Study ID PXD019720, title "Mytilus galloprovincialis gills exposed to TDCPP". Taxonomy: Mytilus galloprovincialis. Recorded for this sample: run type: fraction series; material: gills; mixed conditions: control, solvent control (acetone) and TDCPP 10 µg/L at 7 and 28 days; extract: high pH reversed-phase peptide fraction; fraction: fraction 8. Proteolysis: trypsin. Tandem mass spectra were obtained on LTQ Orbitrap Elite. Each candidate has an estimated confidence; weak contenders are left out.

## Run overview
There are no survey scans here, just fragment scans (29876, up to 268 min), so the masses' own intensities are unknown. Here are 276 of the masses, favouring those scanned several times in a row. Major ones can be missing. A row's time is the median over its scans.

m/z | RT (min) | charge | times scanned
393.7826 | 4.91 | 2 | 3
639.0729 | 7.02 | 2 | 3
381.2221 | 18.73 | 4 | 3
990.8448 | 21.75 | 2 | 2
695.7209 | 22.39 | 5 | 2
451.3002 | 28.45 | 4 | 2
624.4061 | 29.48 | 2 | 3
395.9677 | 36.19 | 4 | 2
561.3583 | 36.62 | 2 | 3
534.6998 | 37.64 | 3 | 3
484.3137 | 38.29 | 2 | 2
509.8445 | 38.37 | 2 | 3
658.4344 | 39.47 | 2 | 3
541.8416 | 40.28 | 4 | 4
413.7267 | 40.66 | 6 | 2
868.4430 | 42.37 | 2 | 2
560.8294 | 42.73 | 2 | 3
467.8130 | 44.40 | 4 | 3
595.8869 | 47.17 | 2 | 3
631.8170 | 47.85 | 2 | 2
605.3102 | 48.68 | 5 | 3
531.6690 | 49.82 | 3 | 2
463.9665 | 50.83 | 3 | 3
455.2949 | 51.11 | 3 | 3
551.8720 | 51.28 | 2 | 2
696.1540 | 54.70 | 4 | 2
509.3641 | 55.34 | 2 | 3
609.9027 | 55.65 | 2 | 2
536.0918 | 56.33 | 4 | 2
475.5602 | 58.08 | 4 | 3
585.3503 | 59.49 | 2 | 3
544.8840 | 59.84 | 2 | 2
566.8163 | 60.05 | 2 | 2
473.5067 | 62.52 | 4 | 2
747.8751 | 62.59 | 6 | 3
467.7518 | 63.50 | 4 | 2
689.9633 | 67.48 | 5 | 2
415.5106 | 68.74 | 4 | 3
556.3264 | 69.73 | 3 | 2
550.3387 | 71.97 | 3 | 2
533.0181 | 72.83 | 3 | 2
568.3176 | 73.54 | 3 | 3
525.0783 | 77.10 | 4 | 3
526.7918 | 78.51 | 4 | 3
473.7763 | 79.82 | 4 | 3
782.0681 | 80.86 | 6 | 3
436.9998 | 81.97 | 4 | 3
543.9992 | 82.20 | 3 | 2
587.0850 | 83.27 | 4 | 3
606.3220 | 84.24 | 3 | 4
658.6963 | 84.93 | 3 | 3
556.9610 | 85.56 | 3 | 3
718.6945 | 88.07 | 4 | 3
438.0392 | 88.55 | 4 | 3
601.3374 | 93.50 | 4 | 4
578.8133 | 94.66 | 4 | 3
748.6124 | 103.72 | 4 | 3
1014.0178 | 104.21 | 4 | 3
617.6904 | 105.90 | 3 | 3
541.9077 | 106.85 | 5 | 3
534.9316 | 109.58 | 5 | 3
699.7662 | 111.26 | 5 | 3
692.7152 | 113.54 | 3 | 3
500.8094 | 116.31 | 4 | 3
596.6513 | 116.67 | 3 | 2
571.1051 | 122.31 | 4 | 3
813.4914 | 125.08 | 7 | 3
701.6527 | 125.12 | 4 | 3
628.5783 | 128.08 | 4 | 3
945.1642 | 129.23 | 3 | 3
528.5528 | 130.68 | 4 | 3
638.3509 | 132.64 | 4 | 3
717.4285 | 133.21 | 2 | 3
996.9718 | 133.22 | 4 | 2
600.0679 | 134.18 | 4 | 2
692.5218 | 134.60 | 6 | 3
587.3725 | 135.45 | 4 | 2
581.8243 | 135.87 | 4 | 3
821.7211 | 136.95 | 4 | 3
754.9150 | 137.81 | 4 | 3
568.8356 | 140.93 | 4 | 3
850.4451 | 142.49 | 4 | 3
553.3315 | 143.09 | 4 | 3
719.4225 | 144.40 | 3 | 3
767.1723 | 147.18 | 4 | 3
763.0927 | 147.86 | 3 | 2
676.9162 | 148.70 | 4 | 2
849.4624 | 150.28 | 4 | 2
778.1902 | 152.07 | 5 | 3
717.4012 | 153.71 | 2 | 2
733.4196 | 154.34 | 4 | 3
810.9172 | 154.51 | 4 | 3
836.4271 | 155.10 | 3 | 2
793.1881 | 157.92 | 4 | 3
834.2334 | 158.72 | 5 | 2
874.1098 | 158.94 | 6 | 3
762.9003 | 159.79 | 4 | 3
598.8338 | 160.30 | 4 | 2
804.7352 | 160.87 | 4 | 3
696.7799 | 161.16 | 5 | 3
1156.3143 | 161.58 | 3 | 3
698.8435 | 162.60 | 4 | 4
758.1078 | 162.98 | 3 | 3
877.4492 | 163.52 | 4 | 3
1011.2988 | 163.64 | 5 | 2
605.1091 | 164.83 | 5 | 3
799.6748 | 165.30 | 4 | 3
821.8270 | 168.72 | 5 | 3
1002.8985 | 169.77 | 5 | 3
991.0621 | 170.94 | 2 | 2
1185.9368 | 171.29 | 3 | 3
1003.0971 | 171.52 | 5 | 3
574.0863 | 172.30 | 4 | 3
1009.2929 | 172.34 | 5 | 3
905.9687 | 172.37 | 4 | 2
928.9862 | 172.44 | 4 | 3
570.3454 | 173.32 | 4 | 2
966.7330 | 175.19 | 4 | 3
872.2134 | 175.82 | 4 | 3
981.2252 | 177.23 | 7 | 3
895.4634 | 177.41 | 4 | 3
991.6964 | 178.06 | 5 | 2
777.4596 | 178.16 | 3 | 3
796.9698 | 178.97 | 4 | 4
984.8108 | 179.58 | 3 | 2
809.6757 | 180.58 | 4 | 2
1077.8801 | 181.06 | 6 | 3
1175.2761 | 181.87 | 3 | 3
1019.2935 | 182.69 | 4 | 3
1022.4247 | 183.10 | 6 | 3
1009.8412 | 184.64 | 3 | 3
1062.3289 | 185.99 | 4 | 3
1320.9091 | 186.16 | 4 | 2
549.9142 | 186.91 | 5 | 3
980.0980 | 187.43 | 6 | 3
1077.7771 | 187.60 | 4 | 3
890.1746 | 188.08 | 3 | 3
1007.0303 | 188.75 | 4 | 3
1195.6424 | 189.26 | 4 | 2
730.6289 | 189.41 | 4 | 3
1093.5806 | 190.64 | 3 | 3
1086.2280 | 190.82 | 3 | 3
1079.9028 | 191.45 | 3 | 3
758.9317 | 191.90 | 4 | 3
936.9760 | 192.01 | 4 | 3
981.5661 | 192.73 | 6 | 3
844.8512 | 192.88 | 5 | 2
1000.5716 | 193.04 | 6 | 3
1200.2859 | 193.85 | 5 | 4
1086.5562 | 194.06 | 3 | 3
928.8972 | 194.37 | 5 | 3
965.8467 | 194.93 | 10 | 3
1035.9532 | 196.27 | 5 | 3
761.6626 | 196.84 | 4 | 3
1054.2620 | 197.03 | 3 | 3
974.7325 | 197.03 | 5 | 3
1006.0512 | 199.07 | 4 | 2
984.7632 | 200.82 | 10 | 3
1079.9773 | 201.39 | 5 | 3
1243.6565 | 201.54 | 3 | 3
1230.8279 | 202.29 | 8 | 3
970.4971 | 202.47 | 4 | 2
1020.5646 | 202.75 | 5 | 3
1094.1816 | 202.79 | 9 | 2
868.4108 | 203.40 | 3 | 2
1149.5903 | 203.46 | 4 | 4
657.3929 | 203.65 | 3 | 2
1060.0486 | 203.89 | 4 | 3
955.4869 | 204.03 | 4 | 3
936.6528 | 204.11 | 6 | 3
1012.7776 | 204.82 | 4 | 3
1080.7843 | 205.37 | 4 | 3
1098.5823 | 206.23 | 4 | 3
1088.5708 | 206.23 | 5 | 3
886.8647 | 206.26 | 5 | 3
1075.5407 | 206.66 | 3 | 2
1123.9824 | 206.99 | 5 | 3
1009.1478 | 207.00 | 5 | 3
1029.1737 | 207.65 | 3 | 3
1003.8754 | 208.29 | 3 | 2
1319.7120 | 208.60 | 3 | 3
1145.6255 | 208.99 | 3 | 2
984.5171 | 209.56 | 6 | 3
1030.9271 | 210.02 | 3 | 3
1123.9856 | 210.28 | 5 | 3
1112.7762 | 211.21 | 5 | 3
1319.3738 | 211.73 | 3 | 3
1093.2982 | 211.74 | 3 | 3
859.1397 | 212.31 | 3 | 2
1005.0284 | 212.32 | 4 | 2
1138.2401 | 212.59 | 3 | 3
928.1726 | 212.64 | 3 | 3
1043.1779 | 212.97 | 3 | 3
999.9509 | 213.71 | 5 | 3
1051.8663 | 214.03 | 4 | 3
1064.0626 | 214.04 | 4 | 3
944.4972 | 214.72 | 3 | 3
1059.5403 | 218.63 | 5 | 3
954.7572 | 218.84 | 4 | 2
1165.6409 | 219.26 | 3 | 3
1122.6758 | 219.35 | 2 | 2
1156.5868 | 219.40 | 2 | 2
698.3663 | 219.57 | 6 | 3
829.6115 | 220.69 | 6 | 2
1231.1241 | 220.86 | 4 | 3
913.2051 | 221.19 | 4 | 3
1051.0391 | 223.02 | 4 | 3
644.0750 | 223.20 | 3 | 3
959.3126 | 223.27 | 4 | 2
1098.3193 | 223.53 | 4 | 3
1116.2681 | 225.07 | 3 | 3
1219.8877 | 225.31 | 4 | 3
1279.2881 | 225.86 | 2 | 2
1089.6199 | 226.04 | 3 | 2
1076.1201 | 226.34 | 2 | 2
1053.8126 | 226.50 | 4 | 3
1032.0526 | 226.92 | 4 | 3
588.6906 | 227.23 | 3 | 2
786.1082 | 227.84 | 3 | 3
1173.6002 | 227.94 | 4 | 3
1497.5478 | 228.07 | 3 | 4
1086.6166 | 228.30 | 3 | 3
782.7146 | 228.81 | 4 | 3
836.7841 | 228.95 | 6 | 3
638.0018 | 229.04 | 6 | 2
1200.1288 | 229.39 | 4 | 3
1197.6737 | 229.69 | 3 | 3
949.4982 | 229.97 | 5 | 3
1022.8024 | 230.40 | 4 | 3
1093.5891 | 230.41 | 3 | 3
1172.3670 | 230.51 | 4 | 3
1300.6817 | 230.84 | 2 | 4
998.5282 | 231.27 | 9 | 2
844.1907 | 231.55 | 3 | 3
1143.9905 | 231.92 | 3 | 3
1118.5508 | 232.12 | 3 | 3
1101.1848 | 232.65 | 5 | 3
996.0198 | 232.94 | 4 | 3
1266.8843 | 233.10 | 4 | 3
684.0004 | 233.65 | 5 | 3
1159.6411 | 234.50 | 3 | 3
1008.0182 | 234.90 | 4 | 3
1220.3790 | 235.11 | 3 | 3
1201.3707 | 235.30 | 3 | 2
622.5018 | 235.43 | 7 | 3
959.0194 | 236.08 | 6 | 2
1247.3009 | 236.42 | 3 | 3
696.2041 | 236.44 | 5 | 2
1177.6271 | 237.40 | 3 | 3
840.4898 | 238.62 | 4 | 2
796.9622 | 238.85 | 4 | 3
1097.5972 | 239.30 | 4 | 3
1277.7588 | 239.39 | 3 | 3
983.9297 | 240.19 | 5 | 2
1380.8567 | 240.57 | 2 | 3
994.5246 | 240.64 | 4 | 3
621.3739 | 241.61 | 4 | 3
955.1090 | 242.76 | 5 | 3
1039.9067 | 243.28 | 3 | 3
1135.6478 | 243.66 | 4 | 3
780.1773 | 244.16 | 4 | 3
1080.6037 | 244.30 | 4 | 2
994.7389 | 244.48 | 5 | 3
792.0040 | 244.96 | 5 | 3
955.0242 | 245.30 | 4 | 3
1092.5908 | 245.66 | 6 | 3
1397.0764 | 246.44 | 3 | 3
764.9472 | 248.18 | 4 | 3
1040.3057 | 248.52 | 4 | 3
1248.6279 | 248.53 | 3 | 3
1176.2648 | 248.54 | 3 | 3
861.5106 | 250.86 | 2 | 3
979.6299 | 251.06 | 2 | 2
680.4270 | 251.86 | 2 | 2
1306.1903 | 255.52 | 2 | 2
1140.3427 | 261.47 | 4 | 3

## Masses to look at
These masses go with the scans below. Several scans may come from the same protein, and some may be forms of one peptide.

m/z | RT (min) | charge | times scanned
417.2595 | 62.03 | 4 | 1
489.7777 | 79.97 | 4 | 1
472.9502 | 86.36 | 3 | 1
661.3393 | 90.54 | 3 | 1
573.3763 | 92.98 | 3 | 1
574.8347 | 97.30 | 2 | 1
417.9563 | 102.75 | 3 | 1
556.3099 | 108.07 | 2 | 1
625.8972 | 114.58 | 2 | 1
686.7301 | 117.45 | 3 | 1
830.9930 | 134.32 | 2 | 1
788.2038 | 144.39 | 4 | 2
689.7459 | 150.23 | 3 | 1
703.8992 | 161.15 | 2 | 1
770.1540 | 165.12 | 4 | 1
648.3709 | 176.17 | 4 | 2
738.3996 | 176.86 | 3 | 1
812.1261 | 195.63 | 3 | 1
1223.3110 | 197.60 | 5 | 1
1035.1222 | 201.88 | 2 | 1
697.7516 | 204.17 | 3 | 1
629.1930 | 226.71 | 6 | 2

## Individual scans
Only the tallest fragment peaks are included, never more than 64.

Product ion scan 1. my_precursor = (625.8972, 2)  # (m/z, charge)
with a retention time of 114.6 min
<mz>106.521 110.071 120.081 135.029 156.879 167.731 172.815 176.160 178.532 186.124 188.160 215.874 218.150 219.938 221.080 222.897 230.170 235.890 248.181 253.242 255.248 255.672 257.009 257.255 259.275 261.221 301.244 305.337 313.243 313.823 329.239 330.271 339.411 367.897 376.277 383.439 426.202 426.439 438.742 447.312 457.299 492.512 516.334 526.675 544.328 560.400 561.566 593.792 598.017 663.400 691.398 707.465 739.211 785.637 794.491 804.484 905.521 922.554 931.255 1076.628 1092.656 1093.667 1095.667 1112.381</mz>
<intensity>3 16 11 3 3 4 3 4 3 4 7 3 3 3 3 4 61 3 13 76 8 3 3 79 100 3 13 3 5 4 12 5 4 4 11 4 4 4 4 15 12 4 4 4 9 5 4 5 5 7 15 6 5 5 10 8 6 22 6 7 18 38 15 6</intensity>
Candidate: (tmt)-VQSFIAK(tmt)
Match probability: 99%
Next best: none found
Source protein: Rho guanine nucleotide exchange factor 11 (MGAL_10B086402, A0A8B6DSP0)
What each peak is:
120.08 → immonium F
230.17 → whole tag
301.24 → a1
329.24 → b1
376.28 → y1
447.31 → y2
457.30 → b2
516.33 → a3
544.33 → b3
560.40 → y3
663.40 → a4
691.40 → b4
707.47 → y4
794.49 → y5
804.48 → b5
905.52 → y6-NH3
922.55 → y6

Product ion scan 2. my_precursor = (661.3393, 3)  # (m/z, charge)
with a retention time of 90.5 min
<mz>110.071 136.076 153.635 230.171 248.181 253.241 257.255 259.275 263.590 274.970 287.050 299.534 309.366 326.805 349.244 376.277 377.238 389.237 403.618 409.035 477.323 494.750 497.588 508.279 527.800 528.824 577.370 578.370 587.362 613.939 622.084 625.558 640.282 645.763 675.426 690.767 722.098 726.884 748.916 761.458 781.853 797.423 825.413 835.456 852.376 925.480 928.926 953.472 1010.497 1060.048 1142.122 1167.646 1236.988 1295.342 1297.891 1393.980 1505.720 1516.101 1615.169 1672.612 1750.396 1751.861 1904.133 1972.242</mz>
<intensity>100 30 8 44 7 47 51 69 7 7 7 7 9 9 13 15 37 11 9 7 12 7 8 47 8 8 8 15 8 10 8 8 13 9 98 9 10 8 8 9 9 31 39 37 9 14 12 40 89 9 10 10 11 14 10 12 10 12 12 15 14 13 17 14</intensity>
Candidate: (tmt)-FMPGYQGHC(cam)PTTK(tmt)
Match probability: 99%
Next best: none found
Source protein: Ciliary microtubule inner protein 2C (MGAL_10B076447, A0A8B6CXZ8)
What each peak is:
110.07 → immonium H
136.08 → immonium Y
230.17 → whole tag
349.24 → a1
376.28 → y1
377.24 → b1
477.32 → y2
508.28 → b2
578.37 → y3
640.28 → int PGYQGH
675.43 → y4
797.42 → a5
825.41 → b5
835.46 → y5
925.48 → a6
953.47 → b6
1010.50 → b7

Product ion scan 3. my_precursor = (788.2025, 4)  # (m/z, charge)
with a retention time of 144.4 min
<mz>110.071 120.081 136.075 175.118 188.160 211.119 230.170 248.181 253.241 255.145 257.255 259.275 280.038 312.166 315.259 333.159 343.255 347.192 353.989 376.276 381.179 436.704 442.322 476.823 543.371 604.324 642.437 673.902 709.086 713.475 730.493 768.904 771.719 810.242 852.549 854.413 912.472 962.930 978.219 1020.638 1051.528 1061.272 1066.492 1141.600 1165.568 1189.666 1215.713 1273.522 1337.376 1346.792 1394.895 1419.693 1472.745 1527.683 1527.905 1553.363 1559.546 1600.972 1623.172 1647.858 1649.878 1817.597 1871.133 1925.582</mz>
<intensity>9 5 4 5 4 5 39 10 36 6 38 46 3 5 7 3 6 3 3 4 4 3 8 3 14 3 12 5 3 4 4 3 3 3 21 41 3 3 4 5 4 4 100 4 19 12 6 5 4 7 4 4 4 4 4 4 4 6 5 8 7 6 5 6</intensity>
Candidate: (tmt)-IVTVARPAPPDAPIK(tmt)VPDYSGFAGPR
Match probability: 90%
Next best: none found
Source protein: MYCBP-associated protein (MGAL_10B006969, A0A8B6BIY8)
What each peak is:
120.08 → immonium F
136.08 → immonium Y
175.12 → y1
230.17 → whole tag
255.15 → y2-NH3
312.17 → y3-NH3
315.26 → a1
343.26 → b1
381.18 → int APPD
442.32 → b2
543.37 → b3
604.32 → y6
642.44 → b4
673.90 → b11^2+
713.48 → b5
852.55 → b6-NH3
854.41 → y8
1020.64 → b8-NH3
1066.49 → y10
1165.57 → y11
1346.79 → b11

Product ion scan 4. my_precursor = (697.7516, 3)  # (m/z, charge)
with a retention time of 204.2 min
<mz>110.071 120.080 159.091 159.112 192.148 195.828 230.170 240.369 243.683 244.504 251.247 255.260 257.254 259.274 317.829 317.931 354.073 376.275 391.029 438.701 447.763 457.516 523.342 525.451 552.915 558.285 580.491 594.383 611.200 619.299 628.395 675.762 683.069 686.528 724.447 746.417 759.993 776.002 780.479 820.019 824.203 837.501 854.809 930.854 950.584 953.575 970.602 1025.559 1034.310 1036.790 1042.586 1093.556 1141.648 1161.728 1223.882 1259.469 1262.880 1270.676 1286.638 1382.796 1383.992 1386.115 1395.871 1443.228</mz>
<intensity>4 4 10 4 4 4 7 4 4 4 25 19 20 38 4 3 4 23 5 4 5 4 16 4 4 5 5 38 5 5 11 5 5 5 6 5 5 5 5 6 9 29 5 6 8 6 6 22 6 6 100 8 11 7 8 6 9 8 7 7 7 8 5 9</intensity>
Candidate: (tmt)-RLELWDVLGSVAFK(tmt)
Match probability: 99%
Next best: none found
Source protein: VWFA domain-containing protein (MGAL_10B018349, A0A8B6BZC7)
What each peak is:
120.08 → immonium F
159.09 → immonium W
230.17 → whole tag
376.28 → y1
523.34 → y2
594.38 → y3
628.40 → b3
724.45 → b4-NH3
780.48 → y5
837.50 → y6
950.58 → y7
1025.56 → b6-NH3
1042.59 → b6
1141.65 → b7

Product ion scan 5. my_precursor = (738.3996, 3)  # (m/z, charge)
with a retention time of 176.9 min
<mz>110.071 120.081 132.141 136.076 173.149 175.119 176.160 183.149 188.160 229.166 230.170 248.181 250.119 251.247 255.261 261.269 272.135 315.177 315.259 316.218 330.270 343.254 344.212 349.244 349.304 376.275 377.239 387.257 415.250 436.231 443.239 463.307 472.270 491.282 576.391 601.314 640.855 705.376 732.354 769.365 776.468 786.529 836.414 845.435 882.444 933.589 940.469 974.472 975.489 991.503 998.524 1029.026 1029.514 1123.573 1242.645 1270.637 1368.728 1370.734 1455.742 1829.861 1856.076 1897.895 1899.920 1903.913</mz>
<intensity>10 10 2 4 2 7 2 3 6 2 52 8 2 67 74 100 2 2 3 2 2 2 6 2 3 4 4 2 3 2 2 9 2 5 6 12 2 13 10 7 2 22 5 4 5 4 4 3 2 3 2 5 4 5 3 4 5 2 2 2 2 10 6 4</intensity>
Candidate: (tmt)-NAGEMIEK(tmt)LTMTFNR
Match probability: 90%
Next best: none found
Source protein: ATP synthase subunit gamma (MGAL_10B036546, A0A8B6GU32)
What each peak is:
120.08 → immonium F
175.12 → y1
230.17 → whole tag
272.14 → y2-NH3
316.22 → a1
344.21 → b1
387.26 → a2
415.25 → b2
436.23 → y3
472.27 → b3
601.31 → b4
732.35 → b5
769.37 → y6
845.44 → b6
882.44 → y7
974.47 → b7
1368.73 → y9

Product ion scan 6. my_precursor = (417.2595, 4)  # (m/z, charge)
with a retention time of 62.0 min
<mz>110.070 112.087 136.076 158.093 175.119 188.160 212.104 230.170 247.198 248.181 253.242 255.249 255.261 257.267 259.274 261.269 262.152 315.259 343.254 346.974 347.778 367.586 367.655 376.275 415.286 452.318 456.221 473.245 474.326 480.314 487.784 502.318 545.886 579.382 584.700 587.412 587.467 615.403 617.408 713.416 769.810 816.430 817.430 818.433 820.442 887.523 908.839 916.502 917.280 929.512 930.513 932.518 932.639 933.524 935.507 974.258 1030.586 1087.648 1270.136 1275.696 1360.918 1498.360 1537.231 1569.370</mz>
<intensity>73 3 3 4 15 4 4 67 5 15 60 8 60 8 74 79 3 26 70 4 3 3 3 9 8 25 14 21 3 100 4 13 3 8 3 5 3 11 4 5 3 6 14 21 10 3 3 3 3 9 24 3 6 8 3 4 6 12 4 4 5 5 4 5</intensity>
Candidate: (tmt)-LHVLSGK(tmt)PNSR
Match probability: 99%
Next best: none found
Source protein: Protein FAM183A (MGAL_10B083064, A0A8B6HMQ7)
What each peak is:
110.07 → immonium H
112.09 → immonium R-NH3
158.09 → y1-NH3
175.12 → y1
230.17 → whole tag
262.15 → y2
315.26 → a1
343.25 → b1
452.32 → a2
456.22 → y4-NH3
473.25 → y4
480.31 → b2
487.78 → y7^2+
502.32 → int SGK(tmt)
579.38 → b3
615.40 → int LSGK(tmt)
887.52 → y6
1087.65 → y8

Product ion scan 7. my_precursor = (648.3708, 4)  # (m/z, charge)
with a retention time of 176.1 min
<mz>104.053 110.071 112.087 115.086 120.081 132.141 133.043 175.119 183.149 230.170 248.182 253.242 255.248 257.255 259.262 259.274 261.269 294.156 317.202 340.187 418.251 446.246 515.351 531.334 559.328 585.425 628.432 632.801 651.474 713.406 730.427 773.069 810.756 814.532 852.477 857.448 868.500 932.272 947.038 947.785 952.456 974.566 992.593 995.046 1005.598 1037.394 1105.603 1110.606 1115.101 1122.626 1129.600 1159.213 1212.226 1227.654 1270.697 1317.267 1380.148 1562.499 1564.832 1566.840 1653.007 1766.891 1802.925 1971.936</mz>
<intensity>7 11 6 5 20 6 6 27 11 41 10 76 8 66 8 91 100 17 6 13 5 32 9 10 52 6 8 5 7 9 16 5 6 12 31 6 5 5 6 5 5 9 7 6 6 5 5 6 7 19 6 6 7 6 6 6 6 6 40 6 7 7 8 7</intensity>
Candidate: (tmt)-SELPGRPLELFMC(cam)SVLK(tmt)R
Match probability: 90%
Next best: none found
Source protein: small monomeric GTPase (MGAL_10B067211, A0A8B6CI86)
What each peak is:
104.05 → immonium M
112.09 → immonium R-NH3
120.08 → immonium F
133.04 → immonium C(cam)
175.12 → y1
230.17 → whole tag
317.20 → b1
340.19 → int ELP
418.25 → a2
446.25 → b2
515.35 → y2-NH3
531.33 → a3
559.33 → b3
628.43 → y3-NH3
713.41 → b5
814.53 → y5-NH3
852.48 → b6-NH3
974.57 → y6-NH3
1105.60 → y7-NH3
1122.63 → y7

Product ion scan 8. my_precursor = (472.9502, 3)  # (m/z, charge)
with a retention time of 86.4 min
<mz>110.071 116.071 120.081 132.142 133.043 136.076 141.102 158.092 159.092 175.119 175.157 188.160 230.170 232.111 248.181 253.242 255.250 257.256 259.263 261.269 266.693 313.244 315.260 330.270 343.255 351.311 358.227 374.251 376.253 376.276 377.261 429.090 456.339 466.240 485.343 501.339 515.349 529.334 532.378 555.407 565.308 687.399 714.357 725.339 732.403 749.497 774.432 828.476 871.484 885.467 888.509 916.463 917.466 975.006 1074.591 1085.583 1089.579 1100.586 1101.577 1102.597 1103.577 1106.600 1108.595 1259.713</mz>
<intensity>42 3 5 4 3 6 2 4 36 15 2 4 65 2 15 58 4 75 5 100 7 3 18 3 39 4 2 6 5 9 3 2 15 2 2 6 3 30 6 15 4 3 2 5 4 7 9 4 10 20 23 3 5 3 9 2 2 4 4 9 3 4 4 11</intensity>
Candidate: (tmt)-LWPSGDK(tmt)R
Match probability: 95%
Next best: none found
Source protein: Phosphoribosylaminoimidazole carboxylase / phosphoribosylaminoimidazole-succinocarboxamide synthase (MGAL_10B064041, A0A8B6DDU4)
What each peak is:
158.09 → y1-NH3
159.09 → immonium W
175.12 → y1
230.17 → whole tag
266.69 → y2^2+
315.26 → a1
343.26 → b1
501.34 → a2
515.35 → y2-NH3
529.33 → b2
532.38 → y2
687.40 → y4-NH3
774.43 → y5-NH3
871.48 → y6-NH3
885.47 → b6
888.51 → y6
1074.59 → y7

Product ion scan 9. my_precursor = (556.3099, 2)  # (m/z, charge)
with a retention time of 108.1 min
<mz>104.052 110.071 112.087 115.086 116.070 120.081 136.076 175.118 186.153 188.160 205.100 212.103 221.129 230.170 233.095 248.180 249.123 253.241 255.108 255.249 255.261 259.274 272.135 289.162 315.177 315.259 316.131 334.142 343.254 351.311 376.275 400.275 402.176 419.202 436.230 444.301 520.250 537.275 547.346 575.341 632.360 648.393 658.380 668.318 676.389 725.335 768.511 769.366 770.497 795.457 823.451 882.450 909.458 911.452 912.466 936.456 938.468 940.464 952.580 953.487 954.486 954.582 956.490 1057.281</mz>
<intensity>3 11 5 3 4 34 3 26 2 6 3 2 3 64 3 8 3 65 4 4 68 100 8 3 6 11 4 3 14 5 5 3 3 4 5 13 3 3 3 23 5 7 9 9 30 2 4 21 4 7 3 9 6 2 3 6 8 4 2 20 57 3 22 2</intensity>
Compared with scan 5, the neutral mass is about 1101.57 Da lighter. Shared peaks include that scan's y1, y3 and y6.
Candidate: (tmt)-LTMTFNR
Match probability: 99%
Next best: none found
Source protein: ATP synthase subunit gamma (MGAL_10B036546, A0A8B6GU32)
What each peak is:
104.05 → immonium M
112.09 → immonium R-NH3
120.08 → immonium F
175.12 → y1
230.17 → whole tag
272.14 → y2-NH3
289.16 → y2
315.26 → a1
316.13 → int TMT-H2O
334.14 → int TMT
343.25 → b1
419.20 → y3-NH3
436.23 → y3
444.30 → b2
520.25 → y4-NH3
537.28 → y4
547.35 → a3
575.34 → b3
648.39 → a4
658.38 → b4-H2O
668.32 → y5
676.39 → b4
769.37 → y6
795.46 → a5
823.45 → b5

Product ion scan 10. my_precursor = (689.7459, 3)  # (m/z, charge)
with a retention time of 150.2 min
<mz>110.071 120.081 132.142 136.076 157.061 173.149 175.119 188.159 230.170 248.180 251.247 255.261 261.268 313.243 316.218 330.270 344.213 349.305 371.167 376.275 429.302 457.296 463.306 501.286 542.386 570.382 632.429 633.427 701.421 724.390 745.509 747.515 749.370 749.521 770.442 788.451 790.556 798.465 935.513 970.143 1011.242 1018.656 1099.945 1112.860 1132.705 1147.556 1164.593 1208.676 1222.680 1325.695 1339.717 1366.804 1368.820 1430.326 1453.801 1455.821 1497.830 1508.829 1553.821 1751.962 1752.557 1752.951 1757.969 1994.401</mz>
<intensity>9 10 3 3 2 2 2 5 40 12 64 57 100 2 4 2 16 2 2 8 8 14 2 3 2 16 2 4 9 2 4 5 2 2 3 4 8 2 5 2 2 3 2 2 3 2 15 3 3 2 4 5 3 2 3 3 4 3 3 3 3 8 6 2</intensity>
Candidate: (tmt)-NILMSFNDIGK(tmt)K(tmt)
Match probability: 99%
Next best: none found
Source protein: ATP synthase subunit gamma (MGAL_10B036546, A0A8B6GU32)
What each peak is:
120.08 → immonium F
230.17 → whole tag
316.22 → a1
344.21 → b1
376.28 → y1
429.30 → a2
457.30 → b2
542.39 → a3
570.38 → b3
701.42 → b4
770.44 → b5-H2O
788.45 → b5
790.56 → y3
935.51 → b6
1018.66 → y5
1132.71 → y6
1147.56 → b8-NH3
1164.59 → b8
1366.80 → y8
1497.83 → y9

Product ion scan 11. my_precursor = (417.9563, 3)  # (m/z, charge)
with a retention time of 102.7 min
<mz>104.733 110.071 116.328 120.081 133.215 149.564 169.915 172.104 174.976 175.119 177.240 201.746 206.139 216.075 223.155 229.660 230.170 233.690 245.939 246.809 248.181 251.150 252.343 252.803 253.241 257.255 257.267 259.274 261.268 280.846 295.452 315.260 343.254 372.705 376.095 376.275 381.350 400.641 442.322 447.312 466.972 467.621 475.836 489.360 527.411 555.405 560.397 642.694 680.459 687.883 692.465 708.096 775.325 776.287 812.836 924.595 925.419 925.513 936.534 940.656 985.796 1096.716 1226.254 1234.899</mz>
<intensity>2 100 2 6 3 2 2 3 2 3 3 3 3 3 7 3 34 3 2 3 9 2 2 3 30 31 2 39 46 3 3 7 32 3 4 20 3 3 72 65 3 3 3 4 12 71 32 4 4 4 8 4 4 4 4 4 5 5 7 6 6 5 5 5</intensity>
Candidate: (tmt)-IVIHIAK(tmt)
Match probability: 85%
Next best: none found
Source protein: ADP-ribosylation factor-binding protein GGA (MGAL_10B002158, A0A8B6GKH9)
What each peak is:
110.07 → immonium H
223.16 → int IH-CO
230.17 → whole tag
251.15 → int IH
315.26 → a1
343.25 → b1
376.28 → y1
442.32 → b2
447.31 → y2
527.41 → a3
555.41 → b3
560.40 → y3
692.47 → b4

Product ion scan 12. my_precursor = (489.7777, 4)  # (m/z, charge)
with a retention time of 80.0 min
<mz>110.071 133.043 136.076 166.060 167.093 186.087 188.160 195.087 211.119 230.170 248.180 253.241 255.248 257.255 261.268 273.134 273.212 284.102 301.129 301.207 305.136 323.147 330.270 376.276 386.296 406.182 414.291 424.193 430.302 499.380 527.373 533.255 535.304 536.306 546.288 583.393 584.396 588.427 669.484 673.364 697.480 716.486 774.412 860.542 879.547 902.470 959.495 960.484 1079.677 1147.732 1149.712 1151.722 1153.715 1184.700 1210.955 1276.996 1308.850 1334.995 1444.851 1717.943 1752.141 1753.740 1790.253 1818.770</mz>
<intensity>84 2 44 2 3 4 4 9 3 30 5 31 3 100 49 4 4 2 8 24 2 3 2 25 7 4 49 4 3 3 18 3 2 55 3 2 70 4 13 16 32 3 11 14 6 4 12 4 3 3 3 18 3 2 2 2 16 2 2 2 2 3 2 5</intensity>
Candidate: (tmt)-ALIGLYHGQTHC(cam)K(tmt)
Match probability: 99%
Next best: none found
Source protein: Trifunctional enzyme subunit alpha, mitochondrial (MGAL_10B033388, A0A8B6CMG1)
What each peak is:
110.07 → immonium H
133.04 → immonium C(cam)
136.08 → immonium Y
167.09 → int HG-CO
186.09 → int GQ
195.09 → int HG
230.17 → whole tag
273.13 → int YH-CO
273.21 → a1
301.13 → int YH
301.21 → b1
323.15 → int HGQ
376.28 → y1
386.30 → a2
414.29 → b2
424.19 → int HGQT
499.38 → a3
527.37 → b3
536.31 → y2
584.40 → b4
669.48 → a5
673.36 → y3
697.48 → b5
774.41 → y4
860.54 → b6
902.47 → y5
959.50 → y6

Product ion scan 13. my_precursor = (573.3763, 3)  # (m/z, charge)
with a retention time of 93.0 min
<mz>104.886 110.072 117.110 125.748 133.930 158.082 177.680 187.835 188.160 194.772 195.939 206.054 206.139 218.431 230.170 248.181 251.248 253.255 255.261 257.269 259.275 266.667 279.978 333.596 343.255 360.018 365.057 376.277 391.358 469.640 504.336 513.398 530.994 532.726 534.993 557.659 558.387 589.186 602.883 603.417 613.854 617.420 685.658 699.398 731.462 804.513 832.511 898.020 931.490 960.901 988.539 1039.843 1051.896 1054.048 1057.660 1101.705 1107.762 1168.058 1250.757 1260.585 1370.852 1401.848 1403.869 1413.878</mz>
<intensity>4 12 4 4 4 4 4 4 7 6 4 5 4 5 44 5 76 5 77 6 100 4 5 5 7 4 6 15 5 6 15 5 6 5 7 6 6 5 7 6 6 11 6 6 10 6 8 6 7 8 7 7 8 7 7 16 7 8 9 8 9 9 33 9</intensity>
Candidate: (tmt)-LK(tmt)SVTNIQK(tmt)
Match probability: 90%
Next best: none found
Source protein: ATP synthase subunit gamma (MGAL_10B036546, A0A8B6GU32)
What each peak is:
230.17 → whole tag
343.26 → b1
376.28 → y1
504.34 → y2
617.42 → y3
731.46 → y4
832.51 → y5
1101.71 → b6

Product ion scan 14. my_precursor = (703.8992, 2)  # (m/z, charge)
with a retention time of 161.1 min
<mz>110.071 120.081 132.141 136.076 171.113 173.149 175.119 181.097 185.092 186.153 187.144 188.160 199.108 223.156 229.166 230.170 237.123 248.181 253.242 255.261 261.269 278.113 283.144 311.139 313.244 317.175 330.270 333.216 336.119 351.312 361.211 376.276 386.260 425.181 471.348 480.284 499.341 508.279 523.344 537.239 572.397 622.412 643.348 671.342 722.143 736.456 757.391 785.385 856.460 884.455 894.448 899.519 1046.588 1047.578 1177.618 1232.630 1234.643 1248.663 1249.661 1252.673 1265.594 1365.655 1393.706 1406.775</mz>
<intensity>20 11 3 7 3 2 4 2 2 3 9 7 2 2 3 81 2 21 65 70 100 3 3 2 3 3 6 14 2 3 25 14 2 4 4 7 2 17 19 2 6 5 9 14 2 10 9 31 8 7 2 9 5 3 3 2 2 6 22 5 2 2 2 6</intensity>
Candidate: (tmt)-MFYNVFK(tmt)
Match probability: 99%
Next best: none found
Source protein: ATP synthase subunit gamma (MGAL_10B036546, A0A8B6GU32)
What each peak is:
120.08 → immonium F
136.08 → immonium Y
230.17 → whole tag
333.22 → a1
361.21 → b1
376.28 → y1
425.18 → int FYN
480.28 → a2
508.28 → b2
523.34 → y2
622.41 → y3
643.35 → a3
671.34 → b3
736.46 → y4
757.39 → a4
785.39 → b4
856.46 → a5
884.46 → b5
899.52 → y5
1046.59 → y6

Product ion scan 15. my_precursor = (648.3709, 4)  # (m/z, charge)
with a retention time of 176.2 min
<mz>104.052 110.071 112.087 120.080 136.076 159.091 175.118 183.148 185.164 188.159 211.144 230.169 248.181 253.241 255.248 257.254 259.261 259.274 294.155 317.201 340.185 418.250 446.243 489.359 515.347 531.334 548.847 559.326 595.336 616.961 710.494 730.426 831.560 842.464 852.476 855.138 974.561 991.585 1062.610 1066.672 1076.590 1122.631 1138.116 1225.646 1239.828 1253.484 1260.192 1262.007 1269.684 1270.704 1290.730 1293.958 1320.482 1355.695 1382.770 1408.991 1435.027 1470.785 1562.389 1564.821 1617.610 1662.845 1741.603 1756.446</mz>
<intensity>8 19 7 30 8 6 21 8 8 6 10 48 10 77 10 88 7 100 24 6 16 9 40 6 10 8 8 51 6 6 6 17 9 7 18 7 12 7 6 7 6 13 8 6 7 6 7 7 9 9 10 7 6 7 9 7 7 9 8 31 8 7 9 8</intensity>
Same precursor as scan 7 and at about the same time. Shared peaks include that scan's b1, b2, b3, y1 and y7.
Candidate: (tmt)-SELPGRPLELFMC(cam)SVLK(tmt)R
Match probability: 99%
Next best: none found
Source protein: small monomeric GTPase (MGAL_10B067211, A0A8B6CI86)
What each peak is:
104.05 → immonium M
112.09 → immonium R-NH3
120.08 → immonium F
175.12 → y1
230.17 → whole tag
317.20 → b1
340.19 → int ELP
418.25 → a2
446.24 → b2
515.35 → y2-NH3
531.33 → a3
559.33 → b3
831.56 → y5
852.48 → b6-NH3
974.56 → y6-NH3
991.59 → y6
1062.61 → b8-NH3
1122.63 → y7
1269.68 → y8
1382.77 → y9

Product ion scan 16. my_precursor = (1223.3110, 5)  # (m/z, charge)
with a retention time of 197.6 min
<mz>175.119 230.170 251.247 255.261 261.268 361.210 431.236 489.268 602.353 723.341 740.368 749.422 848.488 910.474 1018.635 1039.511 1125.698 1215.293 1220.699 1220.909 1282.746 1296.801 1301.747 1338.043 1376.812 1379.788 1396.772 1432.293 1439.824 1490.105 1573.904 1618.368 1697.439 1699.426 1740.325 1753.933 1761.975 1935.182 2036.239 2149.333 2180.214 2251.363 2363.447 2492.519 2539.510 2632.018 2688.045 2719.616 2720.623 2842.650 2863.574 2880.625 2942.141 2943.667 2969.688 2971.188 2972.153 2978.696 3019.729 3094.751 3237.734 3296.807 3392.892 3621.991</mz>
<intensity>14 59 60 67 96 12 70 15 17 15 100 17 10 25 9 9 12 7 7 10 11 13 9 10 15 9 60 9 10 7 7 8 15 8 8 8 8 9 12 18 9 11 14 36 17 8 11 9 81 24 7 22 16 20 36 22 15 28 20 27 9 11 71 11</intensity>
Candidate: unidentified

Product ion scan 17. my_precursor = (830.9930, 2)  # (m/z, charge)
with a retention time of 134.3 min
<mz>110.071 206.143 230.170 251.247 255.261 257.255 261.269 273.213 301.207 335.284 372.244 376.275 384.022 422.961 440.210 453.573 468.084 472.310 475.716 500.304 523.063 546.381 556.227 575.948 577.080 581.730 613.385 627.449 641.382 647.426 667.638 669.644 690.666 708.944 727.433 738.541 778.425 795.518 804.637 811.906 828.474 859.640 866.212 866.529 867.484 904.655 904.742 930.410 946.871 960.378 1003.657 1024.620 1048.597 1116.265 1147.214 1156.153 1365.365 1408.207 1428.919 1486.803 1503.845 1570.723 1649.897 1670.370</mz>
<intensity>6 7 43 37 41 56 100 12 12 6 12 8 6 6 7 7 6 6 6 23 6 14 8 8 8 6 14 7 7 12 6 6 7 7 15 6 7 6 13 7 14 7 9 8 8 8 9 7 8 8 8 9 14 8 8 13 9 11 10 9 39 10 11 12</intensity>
Candidate: (tmt)-AAQLNTWTGLK(tmt)
Match probability: 99%
Next best: none found
Source protein: Phosphoribosylaminoimidazole carboxylase / phosphoribosylaminoimidazole-succinocarboxamide synthase (MGAL_10B064041, A0A8B6DDU4)
What each peak is:
230.17 → whole tag
273.21 → a1
301.21 → b1
372.24 → b2
376.28 → y1
472.31 → a3
500.30 → b3
546.38 → y3
613.39 → b4
647.43 → y4
727.43 → b5
828.47 → b6
1048.60 → y7

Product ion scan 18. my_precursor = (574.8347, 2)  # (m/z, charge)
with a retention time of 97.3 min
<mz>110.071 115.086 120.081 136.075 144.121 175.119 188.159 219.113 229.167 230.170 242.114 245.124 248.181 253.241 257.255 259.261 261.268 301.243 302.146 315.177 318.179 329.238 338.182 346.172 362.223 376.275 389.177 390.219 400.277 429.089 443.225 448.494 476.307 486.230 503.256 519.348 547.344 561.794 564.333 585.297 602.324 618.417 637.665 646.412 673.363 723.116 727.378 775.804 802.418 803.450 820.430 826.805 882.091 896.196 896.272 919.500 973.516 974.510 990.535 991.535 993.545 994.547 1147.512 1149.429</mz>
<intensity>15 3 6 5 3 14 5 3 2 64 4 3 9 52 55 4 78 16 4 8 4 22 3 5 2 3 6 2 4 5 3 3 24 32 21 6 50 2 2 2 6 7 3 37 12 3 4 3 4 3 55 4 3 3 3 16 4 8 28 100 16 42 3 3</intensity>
Candidate: (tmt)-VFAVPSGSR
Match probability: 90%
Next best: none found
Source protein: EMAL6 protein (AM593_00500, A0A3L5TUN0)
What each peak is:
120.08 → immonium F
175.12 → y1
230.17 → whole tag
242.11 → int PSG
245.12 → y2-NH3
301.24 → a1
302.15 → y3-NH3
318.18 → int FAV
329.24 → b1
389.18 → y4-NH3
476.31 → b2
486.23 → y5-NH3
503.26 → y5
519.35 → a3
547.34 → b3
585.30 → y6-NH3
602.32 → y6
618.42 → a4
646.41 → b4
673.36 → y7
802.42 → y8-H2O
820.43 → y8

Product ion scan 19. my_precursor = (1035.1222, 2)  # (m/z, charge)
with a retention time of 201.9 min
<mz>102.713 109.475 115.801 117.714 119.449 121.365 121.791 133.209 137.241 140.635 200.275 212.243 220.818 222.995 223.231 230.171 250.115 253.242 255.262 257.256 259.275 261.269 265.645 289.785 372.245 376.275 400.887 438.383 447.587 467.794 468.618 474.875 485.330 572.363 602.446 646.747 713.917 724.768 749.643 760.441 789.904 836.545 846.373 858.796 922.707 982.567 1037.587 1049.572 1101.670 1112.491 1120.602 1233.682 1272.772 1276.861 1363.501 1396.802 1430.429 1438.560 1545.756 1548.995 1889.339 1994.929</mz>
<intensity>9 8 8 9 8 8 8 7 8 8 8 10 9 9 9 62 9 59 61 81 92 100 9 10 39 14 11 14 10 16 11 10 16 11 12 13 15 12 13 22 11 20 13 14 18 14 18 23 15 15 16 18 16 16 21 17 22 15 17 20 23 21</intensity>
Candidate: (tmt)-AAISTSTTSAIFSLLK(tmt)
Match probability: 90%
Next best: none found
Source protein: Phosphoribosylaminoimidazole carboxylase / phosphoribosylaminoimidazole-succinocarboxamide synthase (MGAL_10B064041, A0A8B6DDU4)
What each peak is:
230.17 → whole tag
372.25 → b2
376.28 → y1
485.33 → b3
572.36 → b4
602.45 → y3
760.44 → b6
836.55 → y5
1049.57 → b9
1120.60 → b10
1233.68 → b11
1396.80 → y11

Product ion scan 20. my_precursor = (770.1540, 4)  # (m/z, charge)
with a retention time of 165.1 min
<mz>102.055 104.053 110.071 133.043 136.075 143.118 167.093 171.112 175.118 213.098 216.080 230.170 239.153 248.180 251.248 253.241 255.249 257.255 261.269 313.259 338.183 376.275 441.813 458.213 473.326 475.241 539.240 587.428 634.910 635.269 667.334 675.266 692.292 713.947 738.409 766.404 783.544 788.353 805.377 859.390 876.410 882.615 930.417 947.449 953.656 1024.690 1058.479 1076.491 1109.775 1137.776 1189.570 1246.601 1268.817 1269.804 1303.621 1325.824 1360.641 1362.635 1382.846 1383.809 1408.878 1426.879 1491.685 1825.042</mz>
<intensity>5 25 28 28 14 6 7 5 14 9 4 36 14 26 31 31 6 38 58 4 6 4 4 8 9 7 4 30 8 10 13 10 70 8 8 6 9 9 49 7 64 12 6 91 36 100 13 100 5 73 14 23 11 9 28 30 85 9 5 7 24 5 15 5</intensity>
Candidate: (tmt)-K(tmt)PVVAAIMGTC(cam)MGGGLEAALGC(cam)HYR
Match probability: 99%
Next best: none found
Source protein: Trifunctional enzyme subunit alpha, mitochondrial (MGAL_10B033388, A0A8B6CMG1)
What each peak is:
102.06 → immonium E
104.05 → immonium M
110.07 → immonium H
133.04 → immonium C(cam)
136.08 → immonium Y
143.12 → int VA-CO
171.11 → int VA
175.12 → y1
230.17 → whole tag
338.18 → y2
441.81 → b4^2+
458.21 → y3-NH3
475.24 → y3
587.43 → b1
634.91 → b8^2+
635.27 → y4
675.27 → y5-NH3
692.29 → y5
713.95 → b10^2+
783.54 → b3
788.35 → y6-NH3
805.38 → y6
859.39 → y7-NH3
876.41 → y7
882.62 → b4
930.42 → y8-NH3
947.45 → y8
953.66 → b5
1024.69 → b6
1058.48 → y9-H2O
1076.49 → y9
1109.78 → a7
1137.78 → b7
1189.57 → y10
1246.60 → y11
1268.82 → b8
1303.62 → y12
1325.82 → b9
1360.64 → y13
1408.88 → b10-H2O
1426.88 → b10
1491.69 → y14

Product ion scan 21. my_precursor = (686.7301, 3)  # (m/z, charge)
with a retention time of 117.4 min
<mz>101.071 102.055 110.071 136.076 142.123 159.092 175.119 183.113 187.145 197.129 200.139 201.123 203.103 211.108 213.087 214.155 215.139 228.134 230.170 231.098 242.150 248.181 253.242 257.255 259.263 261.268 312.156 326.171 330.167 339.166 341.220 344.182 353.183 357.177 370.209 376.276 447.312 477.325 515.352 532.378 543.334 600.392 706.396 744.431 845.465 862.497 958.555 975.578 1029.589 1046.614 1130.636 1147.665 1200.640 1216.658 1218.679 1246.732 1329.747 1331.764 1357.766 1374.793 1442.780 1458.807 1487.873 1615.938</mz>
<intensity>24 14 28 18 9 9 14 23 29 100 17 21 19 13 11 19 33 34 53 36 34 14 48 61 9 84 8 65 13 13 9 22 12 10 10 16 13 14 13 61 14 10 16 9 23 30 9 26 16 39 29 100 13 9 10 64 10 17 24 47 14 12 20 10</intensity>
Candidate: not identified

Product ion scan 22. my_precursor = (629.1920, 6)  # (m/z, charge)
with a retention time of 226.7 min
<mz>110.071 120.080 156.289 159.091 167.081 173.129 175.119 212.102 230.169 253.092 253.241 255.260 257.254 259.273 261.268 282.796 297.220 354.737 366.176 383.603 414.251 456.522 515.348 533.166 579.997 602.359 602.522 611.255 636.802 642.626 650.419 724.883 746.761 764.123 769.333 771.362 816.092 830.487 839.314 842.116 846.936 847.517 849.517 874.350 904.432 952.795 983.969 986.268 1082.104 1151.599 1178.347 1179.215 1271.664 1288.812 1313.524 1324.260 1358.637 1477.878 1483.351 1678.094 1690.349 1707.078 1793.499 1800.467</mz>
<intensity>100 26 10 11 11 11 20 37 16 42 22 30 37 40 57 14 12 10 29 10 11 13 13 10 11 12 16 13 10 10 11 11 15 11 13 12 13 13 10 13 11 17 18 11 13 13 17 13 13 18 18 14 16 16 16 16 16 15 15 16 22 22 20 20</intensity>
Candidate: unassigned

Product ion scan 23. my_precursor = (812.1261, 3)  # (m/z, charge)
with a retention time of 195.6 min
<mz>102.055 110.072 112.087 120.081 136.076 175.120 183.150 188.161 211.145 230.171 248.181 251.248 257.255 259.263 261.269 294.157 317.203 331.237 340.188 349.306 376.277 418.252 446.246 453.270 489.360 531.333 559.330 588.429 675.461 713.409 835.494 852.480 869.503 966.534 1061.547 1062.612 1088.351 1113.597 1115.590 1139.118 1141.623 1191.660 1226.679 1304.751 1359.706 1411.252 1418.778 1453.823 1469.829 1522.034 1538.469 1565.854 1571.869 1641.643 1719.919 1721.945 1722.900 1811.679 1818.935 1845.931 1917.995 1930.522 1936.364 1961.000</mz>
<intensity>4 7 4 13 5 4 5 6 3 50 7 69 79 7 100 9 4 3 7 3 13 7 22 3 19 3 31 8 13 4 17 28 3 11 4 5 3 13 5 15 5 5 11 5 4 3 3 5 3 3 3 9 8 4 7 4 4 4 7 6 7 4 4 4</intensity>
Relative to scan 7, this peptide measures about 156.10 Da lighter. Recurring here: scan 7's b1, b2, b3 and b5. Moved by the same mass: that scan's y7 to 966.53 (y6 here).
Candidate: (tmt)-SELPGRPLELFMC(cam)SVLK(tmt)
Match probability: 99%
Next best: none found
Source protein: small monomeric GTPase (MGAL_10B067211, A0A8B6CI86)
What each peak is:
102.06 → immonium E
112.09 → immonium R-NH3
120.08 → immonium F
230.17 → whole tag
317.20 → b1
340.19 → int ELP
376.28 → y1
418.25 → y5^2+
446.25 → b2
453.27 → int PLEL
489.36 → y2
531.33 → a3
559.33 → b3
588.43 → y3
675.46 → y4
713.41 → b5
835.49 → y5
852.48 → b6-NH3
869.50 → b6
966.53 → y6
1062.61 → b8-NH3
1113.60 → y7
1191.66 → b9-NH3
1226.68 → y8
1304.75 → b10-NH3
1565.85 → y11

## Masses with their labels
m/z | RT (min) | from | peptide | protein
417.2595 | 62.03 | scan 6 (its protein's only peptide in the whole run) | (tmt)-LHVLSGK(tmt)PNSR | Protein FAM183A (A0A8B6HMQ7) (rests on one peptide)
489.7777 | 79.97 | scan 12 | (tmt)-ALIGLYHGQTHC(cam)K(tmt) | Trifunctional enzyme subunit alpha, mitochondrial (A0A8B6CMG1)
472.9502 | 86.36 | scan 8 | (tmt)-LWPSGDK(tmt)R | Phosphoribosylaminoimidazole carboxylase / phosphoribosylaminoimidazole-succinocarboxamide synthase (A0A8B6DDU4)
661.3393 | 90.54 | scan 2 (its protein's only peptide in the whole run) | (tmt)-FMPGYQGHC(cam)PTTK(tmt) | Ciliary microtubule inner protein 2C (A0A8B6CXZ8) (rests on one peptide)
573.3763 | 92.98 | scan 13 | (tmt)-LK(tmt)SVTNIQK(tmt) | ATP synthase subunit gamma (A0A8B6GU32)
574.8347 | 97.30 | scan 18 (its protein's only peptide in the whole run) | (tmt)-VFAVPSGSR | EMAL6 protein (A0A3L5TUN0) (rests on one peptide)
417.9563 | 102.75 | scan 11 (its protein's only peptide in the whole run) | (tmt)-IVIHIAK(tmt) | ADP-ribosylation factor-binding protein GGA (A0A8B6GKH9) (rests on one peptide)
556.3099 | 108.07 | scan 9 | (tmt)-LTMTFNR | ATP synthase subunit gamma (A0A8B6GU32)
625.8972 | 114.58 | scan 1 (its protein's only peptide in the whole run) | (tmt)-VQSFIAK(tmt) | Rho guanine nucleotide exchange factor 11 (A0A8B6DSP0) (rests on one peptide)
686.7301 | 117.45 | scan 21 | unassigned | -
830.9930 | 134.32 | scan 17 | (tmt)-AAQLNTWTGLK(tmt) | Phosphoribosylaminoimidazole carboxylase / phosphoribosylaminoimidazole-succinocarboxamide synthase (A0A8B6DDU4)
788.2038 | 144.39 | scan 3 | (tmt)-IVTVARPAPPDAPIK(tmt)VPDYSGFAGPR | MYCBP-associated protein (A0A8B6BIY8)
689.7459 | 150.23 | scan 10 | (tmt)-NILMSFNDIGK(tmt)K(tmt) | ATP synthase subunit gamma (A0A8B6GU32)
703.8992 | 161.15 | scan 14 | (tmt)-MFYNVFK(tmt) | ATP synthase subunit gamma (A0A8B6GU32)
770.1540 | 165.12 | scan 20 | (tmt)-K(tmt)PVVAAIMGTC(cam)MGGGLEAALGC(cam)HYR | Trifunctional enzyme subunit alpha, mitochondrial (A0A8B6CMG1)
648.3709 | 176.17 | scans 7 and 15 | (tmt)-SELPGRPLELFMC(cam)SVLK(tmt)R | small monomeric GTPase (A0A8B6CI86)
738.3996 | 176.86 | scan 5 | (tmt)-NAGEMIEK(tmt)LTMTFNR | ATP synthase subunit gamma (A0A8B6GU32)
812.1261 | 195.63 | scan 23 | (tmt)-SELPGRPLELFMC(cam)SVLK(tmt) | small monomeric GTPase (A0A8B6CI86)
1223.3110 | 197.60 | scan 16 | unassigned | -
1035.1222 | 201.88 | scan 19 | (tmt)-AAISTSTTSAIFSLLK(tmt) | Phosphoribosylaminoimidazole carboxylase / phosphoribosylaminoimidazole-succinocarboxamide synthase (A0A8B6DDU4)
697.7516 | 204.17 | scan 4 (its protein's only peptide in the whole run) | (tmt)-RLELWDVLGSVAFK(tmt) | VWFA domain-containing protein (A0A8B6BZC7) (rests on one peptide)
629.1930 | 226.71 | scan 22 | unassigned | -

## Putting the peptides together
- Scans 5, 9, 10, 13 and 14: 5 peptides of ATP synthase subunit gamma (MGAL_10B036546, A0A8B6GU32). These scans cover residues 28-36, 140-151, 177-183 and 255-269 of its 289 residues.
- Scans 7, 15 and 23: 2 peptides of small monomeric GTPase (MGAL_10B067211, A0A8B6CI86). These scans cover residues 184-201 of its 216 residues.
- Scans 8, 17 and 19: 3 peptides of Phosphoribosylaminoimidazole carboxylase / phosphoribosylaminoimidazole-succinocarboxamide synthase (MGAL_10B064041, A0A8B6DDU4). These scans cover residues 56-71, 218-225 and 405-415 of its 434 residues.
- Scans 12 and 20: 2 peptides of Trifunctional enzyme subunit alpha, mitochondrial (MGAL_10B033388, A0A8B6CMG1). These scans cover residues 134-158 and 339-351 of its 764 residues.